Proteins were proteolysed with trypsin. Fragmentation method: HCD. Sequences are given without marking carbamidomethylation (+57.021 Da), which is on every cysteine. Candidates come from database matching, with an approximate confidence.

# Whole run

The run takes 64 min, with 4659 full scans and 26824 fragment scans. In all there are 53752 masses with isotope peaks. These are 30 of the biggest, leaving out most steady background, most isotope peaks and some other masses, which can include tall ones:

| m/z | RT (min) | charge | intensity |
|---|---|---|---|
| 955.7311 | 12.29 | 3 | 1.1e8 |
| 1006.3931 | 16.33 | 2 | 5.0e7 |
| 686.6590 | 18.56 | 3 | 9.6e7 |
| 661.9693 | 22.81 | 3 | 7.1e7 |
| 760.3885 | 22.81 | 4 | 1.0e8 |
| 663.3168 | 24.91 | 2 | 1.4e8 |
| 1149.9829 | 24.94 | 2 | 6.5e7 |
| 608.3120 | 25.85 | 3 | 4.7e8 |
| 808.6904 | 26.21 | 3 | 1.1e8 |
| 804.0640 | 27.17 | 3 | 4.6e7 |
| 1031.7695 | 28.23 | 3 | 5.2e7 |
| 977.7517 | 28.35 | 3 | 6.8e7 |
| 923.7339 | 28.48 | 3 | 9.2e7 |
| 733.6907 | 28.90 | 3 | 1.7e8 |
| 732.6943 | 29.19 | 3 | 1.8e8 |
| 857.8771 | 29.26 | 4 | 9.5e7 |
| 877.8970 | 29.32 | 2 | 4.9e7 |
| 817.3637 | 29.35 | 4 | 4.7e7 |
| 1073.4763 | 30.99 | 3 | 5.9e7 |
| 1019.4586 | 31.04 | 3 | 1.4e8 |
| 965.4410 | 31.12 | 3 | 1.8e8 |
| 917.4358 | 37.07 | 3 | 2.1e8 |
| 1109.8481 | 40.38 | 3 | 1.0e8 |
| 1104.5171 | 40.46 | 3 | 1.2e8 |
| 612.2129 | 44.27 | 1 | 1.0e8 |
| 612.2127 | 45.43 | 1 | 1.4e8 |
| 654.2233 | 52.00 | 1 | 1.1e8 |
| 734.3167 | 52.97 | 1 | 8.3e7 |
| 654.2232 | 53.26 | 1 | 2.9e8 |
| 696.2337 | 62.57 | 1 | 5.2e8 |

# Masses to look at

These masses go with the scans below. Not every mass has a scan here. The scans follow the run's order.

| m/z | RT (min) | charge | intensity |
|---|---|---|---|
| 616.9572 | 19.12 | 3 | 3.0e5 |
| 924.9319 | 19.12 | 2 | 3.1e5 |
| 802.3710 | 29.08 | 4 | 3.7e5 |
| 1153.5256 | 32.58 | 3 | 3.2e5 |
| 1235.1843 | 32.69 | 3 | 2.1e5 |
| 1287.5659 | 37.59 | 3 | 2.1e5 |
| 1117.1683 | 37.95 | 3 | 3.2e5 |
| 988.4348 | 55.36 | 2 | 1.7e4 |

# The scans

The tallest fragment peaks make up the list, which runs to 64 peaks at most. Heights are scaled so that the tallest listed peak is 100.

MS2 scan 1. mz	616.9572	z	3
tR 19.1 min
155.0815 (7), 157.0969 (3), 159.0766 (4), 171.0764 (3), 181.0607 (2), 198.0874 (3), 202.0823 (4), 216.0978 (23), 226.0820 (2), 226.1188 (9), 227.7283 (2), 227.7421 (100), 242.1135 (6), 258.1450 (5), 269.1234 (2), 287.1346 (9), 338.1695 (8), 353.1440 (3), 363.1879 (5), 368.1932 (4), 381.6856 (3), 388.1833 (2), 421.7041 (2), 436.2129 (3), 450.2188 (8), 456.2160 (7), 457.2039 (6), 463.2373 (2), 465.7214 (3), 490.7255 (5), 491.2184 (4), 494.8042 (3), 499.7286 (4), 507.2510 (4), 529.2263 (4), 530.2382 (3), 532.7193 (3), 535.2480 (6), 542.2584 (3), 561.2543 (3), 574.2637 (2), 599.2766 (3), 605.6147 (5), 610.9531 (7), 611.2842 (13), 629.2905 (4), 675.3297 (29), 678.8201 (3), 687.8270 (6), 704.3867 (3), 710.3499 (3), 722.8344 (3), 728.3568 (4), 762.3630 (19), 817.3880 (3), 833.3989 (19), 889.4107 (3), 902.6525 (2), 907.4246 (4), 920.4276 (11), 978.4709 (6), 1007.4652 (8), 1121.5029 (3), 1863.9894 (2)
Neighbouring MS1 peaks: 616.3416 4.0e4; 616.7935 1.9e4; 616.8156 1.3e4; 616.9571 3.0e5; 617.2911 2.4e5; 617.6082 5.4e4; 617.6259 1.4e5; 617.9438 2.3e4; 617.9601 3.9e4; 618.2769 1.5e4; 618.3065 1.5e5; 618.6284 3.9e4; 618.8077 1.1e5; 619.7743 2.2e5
Possible identities: {"TNATSPGVNSSASPQSTDK": "99%"}
Identified fragments: 155.0815: internal-PG; 157.0969: internal-GV; 159.0766: internal-SA; 198.0874: b2-H2O; 202.0823: internal-NS; 216.0978: b2; 226.1188: internal-PQ; 242.1135: internal-SPG; 269.1234: b3-H2O; 287.1346: b3; 338.1695: y6(2+); 363.1879: y3; 368.1932: internal-PGVN; 381.6856: y7(2+); 388.1833: b4; 450.2188: y4; 457.2039: b5-H2O; 529.2263: internal-PQSTD; 542.2584: internal-PGVNSS; 561.2543: y11(2+); 610.9531: parent-H2O(3+); 611.2842: parent-NH3(3+); 629.2905: b7; 675.3297: y6; 678.8201: y14-H2O(2+); 687.8270: y14(2+); 710.3499: b8-H2O; 722.8344: y15-NH3(2+); 728.3568: b8; 762.3630: y7; 817.3880: y17(2+); 833.3989: y8; 920.4276: y9; 1007.4652: y10; 1121.5029: y11

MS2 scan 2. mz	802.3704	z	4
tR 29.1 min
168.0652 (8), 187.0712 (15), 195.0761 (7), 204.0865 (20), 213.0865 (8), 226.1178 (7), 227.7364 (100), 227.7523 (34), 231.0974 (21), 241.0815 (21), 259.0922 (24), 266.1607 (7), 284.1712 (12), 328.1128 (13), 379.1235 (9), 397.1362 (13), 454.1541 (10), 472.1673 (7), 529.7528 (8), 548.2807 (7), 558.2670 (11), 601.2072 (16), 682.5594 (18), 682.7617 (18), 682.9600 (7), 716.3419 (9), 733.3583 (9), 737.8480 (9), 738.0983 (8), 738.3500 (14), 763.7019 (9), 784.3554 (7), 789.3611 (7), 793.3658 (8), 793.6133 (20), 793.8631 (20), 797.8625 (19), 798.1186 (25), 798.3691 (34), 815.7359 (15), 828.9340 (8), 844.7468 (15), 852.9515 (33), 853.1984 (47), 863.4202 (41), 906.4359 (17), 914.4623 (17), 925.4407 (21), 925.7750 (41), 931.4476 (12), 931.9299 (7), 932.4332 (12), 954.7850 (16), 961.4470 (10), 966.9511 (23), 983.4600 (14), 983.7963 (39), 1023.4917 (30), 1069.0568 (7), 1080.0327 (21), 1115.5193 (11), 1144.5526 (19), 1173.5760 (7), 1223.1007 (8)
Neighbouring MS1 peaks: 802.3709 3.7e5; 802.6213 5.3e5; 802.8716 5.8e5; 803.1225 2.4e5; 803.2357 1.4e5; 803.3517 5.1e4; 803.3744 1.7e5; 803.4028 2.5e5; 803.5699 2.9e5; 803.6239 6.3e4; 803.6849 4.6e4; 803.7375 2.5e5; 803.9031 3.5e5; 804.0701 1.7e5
Possible identities: {"EESSGEGSGVEILANRPYTDGPGGNGQYTHK": "99%"}
Identified fragments: 226.1178: y5(3+); 231.0974: a2; 241.0815: b2-H2O; 259.0922: b2; 266.1607: y2-H2O; 284.1712: y2; 328.1128: b3-H2O; 472.1673: b5-H2O; 529.7528: y10(2+); 548.2807: y4; 558.2670: y11(2+); 601.2072: b6-H2O; 716.3419: y6-NH3; 733.3583: y6; 737.8480: y29(4+); 738.0983: y29(4+) 13C; 738.3500: y29(4+) 13C2; 797.8625: parent-H2O(4+); 798.1186: parent-NH3(4+); 798.3691: parent-NH3(4+) 13C; 863.4202: y25(3+); 906.4359: y26(3+); 925.4407: y27(3+); 925.7750: y27(3+) 13C; 961.4470: y9; 966.9511: y18(2+); 983.4600: y29(3+); 983.7963: y29(3+) 13C; 1023.4917: y19(2+); 1080.0327: y20(2+); 1115.5193: y11; 1144.5526: y21(2+)

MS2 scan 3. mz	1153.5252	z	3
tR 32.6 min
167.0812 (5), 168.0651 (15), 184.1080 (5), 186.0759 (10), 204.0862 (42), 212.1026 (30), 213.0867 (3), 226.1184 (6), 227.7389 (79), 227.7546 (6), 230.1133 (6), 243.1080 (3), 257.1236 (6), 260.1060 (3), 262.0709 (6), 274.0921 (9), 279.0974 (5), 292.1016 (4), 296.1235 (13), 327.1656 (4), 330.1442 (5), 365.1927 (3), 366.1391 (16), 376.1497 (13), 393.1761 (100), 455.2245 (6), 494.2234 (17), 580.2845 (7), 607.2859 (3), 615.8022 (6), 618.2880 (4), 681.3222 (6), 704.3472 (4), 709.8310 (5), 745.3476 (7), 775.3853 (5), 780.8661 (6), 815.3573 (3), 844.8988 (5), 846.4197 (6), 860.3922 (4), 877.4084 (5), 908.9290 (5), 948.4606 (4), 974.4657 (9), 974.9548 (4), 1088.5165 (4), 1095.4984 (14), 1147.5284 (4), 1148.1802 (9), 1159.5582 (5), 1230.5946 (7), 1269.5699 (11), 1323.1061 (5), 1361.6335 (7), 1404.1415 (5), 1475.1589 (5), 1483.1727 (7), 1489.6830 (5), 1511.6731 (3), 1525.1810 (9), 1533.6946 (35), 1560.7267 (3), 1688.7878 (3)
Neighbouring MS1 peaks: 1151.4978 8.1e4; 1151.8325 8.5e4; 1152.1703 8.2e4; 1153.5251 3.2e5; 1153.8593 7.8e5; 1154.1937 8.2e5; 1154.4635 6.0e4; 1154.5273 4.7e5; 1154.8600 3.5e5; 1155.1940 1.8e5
Possible identities: {"NPHVQQAAQNAAMGAAQGAMNQPQTQYSATPNY": "99%"}
Identified fragments: 184.1080: a2; 212.1026: b2; 226.1184: internal-QP; 230.1133: internal-QT; 243.1080: internal-QN; 257.1236: internal-QQ; 260.1060: internal-AMG; 279.0974: y2-NH3; 296.1235: y2; 327.1656: internal-PQT; 365.1927: internal-HVQ; 376.1497: y3-NH3; 393.1761: y3; 455.2245: internal-QPQT; 494.2234: y4; 580.2845: b11(2+); 607.2859: b12-NH3(2+); 615.8022: b12(2+); 618.2880: internal-PQTQY; 681.3222: b13(2+); 704.3472: b6; 709.8310: b14(2+); 745.3476: b15(2+); 775.3853: b7; 780.8661: b16(2+); 815.3573: y7; 844.8988: b17(2+); 846.4197: b8; 908.9290: b19(2+); 1088.5165: b10; 1095.4984: b22(2+); 1147.5284: parent-H2O(3+); 1159.5582: b11; 1230.5946: b12; 1269.5699: y11; 1361.6335: b13; 1404.1415: b27(2+); 1483.1727: b29(2+); 1489.6830: b15; 1511.6731: y13; 1525.1810: b30-NH3(2+); 1533.6946: b30(2+); 1560.7267: b16; 1688.7878: b17

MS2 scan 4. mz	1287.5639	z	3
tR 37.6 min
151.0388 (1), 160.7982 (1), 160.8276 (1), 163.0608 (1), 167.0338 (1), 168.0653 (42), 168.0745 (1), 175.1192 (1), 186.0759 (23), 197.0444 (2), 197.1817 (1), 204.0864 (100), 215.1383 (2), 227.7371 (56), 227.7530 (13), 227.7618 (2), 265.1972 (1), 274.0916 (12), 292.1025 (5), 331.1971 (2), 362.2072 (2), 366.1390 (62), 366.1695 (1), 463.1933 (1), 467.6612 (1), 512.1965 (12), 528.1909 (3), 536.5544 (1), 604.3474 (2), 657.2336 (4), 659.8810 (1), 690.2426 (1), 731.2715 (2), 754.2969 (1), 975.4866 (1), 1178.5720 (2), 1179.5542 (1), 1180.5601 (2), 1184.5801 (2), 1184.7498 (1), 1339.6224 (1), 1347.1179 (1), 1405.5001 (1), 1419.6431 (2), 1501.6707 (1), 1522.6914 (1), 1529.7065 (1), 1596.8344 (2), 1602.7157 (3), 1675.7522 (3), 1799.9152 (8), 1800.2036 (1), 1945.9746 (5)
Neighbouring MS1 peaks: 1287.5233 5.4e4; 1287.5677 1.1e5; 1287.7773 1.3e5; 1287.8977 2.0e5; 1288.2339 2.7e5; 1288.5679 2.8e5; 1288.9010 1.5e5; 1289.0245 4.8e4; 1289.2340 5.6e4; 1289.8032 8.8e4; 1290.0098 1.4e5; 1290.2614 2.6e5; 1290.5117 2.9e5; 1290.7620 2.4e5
Possible identities: {"TLFLFPN(+2262.81)QTGFPSK selected as M+1": "90%"}
Identified fragments: 168.0653: HexNAc-2H2O oxonium; 186.0759: HexNAc-H2O oxonium; 204.0864: HexNAc oxonium; 215.1383: b2; 274.0916: NeuAc-H2O oxonium; 292.1025: NeuAc oxonium; 331.1971: y3; 362.2072: b3; 366.1390: HexHexNAc oxonium; 512.1965: HexHexNAcFuc oxonium; 528.1909: Hex2HexNAc oxonium; 604.3474: b5-H2O; 657.2336: HexHexNAcNeuAc oxonium; 975.4866: y9; 1596.8344: Y0; 1799.9152: Y1; 1945.9746: Y1+Fuc

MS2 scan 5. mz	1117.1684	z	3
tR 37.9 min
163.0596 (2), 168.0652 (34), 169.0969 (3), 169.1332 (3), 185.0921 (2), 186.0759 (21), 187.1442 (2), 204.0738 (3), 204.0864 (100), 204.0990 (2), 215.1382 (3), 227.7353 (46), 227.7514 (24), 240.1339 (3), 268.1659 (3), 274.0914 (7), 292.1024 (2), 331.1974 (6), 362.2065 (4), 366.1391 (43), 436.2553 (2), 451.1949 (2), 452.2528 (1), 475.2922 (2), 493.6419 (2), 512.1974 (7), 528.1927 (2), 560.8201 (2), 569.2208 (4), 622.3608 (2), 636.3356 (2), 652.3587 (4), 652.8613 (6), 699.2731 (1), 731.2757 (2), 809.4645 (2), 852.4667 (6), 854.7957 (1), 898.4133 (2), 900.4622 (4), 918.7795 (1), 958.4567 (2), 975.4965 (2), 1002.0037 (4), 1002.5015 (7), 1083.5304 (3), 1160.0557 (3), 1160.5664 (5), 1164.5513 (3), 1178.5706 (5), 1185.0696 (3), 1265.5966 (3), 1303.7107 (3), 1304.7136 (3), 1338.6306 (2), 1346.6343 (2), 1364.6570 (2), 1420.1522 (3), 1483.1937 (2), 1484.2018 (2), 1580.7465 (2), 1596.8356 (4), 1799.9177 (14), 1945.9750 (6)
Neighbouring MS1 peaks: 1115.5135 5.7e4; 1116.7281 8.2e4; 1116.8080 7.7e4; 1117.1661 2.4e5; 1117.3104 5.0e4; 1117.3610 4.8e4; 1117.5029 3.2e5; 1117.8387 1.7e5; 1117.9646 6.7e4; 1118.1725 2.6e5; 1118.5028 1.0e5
Possible identities: {"TLFLFPNQTGFPSK plus an N-glycan near 1753 Da; its composition is open": "90%"}
Identified fragments: 168.0652: HexNAc-2H2O oxonium; 185.0921: internal-PS; 186.0759: HexNAc-H2O oxonium; 187.1442: a2; 204.0864: HexNAc oxonium; 215.1382: b2; 331.1974: y3; 362.2065: b3; 366.1391: HexHexNAc oxonium; 475.2922: b4; 512.1974: HexHexNAcFuc oxonium; 528.1927: Hex2HexNAc oxonium; 622.3608: b5; 636.3356: y6; 900.4622: Y1(2+); 958.4567: y9-NH3; 975.4965: y9; 1002.0037: Y2(2+); 1002.5015: Y2(2+) 13C; 1596.8356: Y0; 1799.9177: Y1; 1945.9750: Y1+Fuc

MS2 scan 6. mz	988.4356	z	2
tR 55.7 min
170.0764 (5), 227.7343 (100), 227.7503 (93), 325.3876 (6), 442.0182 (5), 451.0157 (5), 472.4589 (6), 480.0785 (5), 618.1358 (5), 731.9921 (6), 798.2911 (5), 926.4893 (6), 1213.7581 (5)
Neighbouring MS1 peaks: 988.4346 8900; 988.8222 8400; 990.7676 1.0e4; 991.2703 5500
Possible identities: {"GYCSEPNNQPPTLCGPGK": "55%"}
Identified fragments: 926.4893: y9

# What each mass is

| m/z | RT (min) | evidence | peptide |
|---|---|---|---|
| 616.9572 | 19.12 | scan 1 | TNATSPGVNSSASPQSTDK |
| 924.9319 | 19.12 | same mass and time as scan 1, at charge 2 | TNATSPGVNSSASPQSTDK |
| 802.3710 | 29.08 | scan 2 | EESSGEGSGVEILANRPYTDGPGGNGQYTHK |
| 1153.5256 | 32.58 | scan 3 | NPHVQQAAQNAAMGAAQGAMNQPQTQYSATPNY |
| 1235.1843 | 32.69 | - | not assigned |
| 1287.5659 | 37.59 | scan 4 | TLFLFPN(+2262.81)QTGFPSK selected as M+1 |
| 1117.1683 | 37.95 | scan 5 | TLFLFPNQTGFPSK, glycosylated (about 1753 Da of glycan, composition uncertain) |
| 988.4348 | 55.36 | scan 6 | GYCSEPNNQPPTLCGPGK (uncertain) |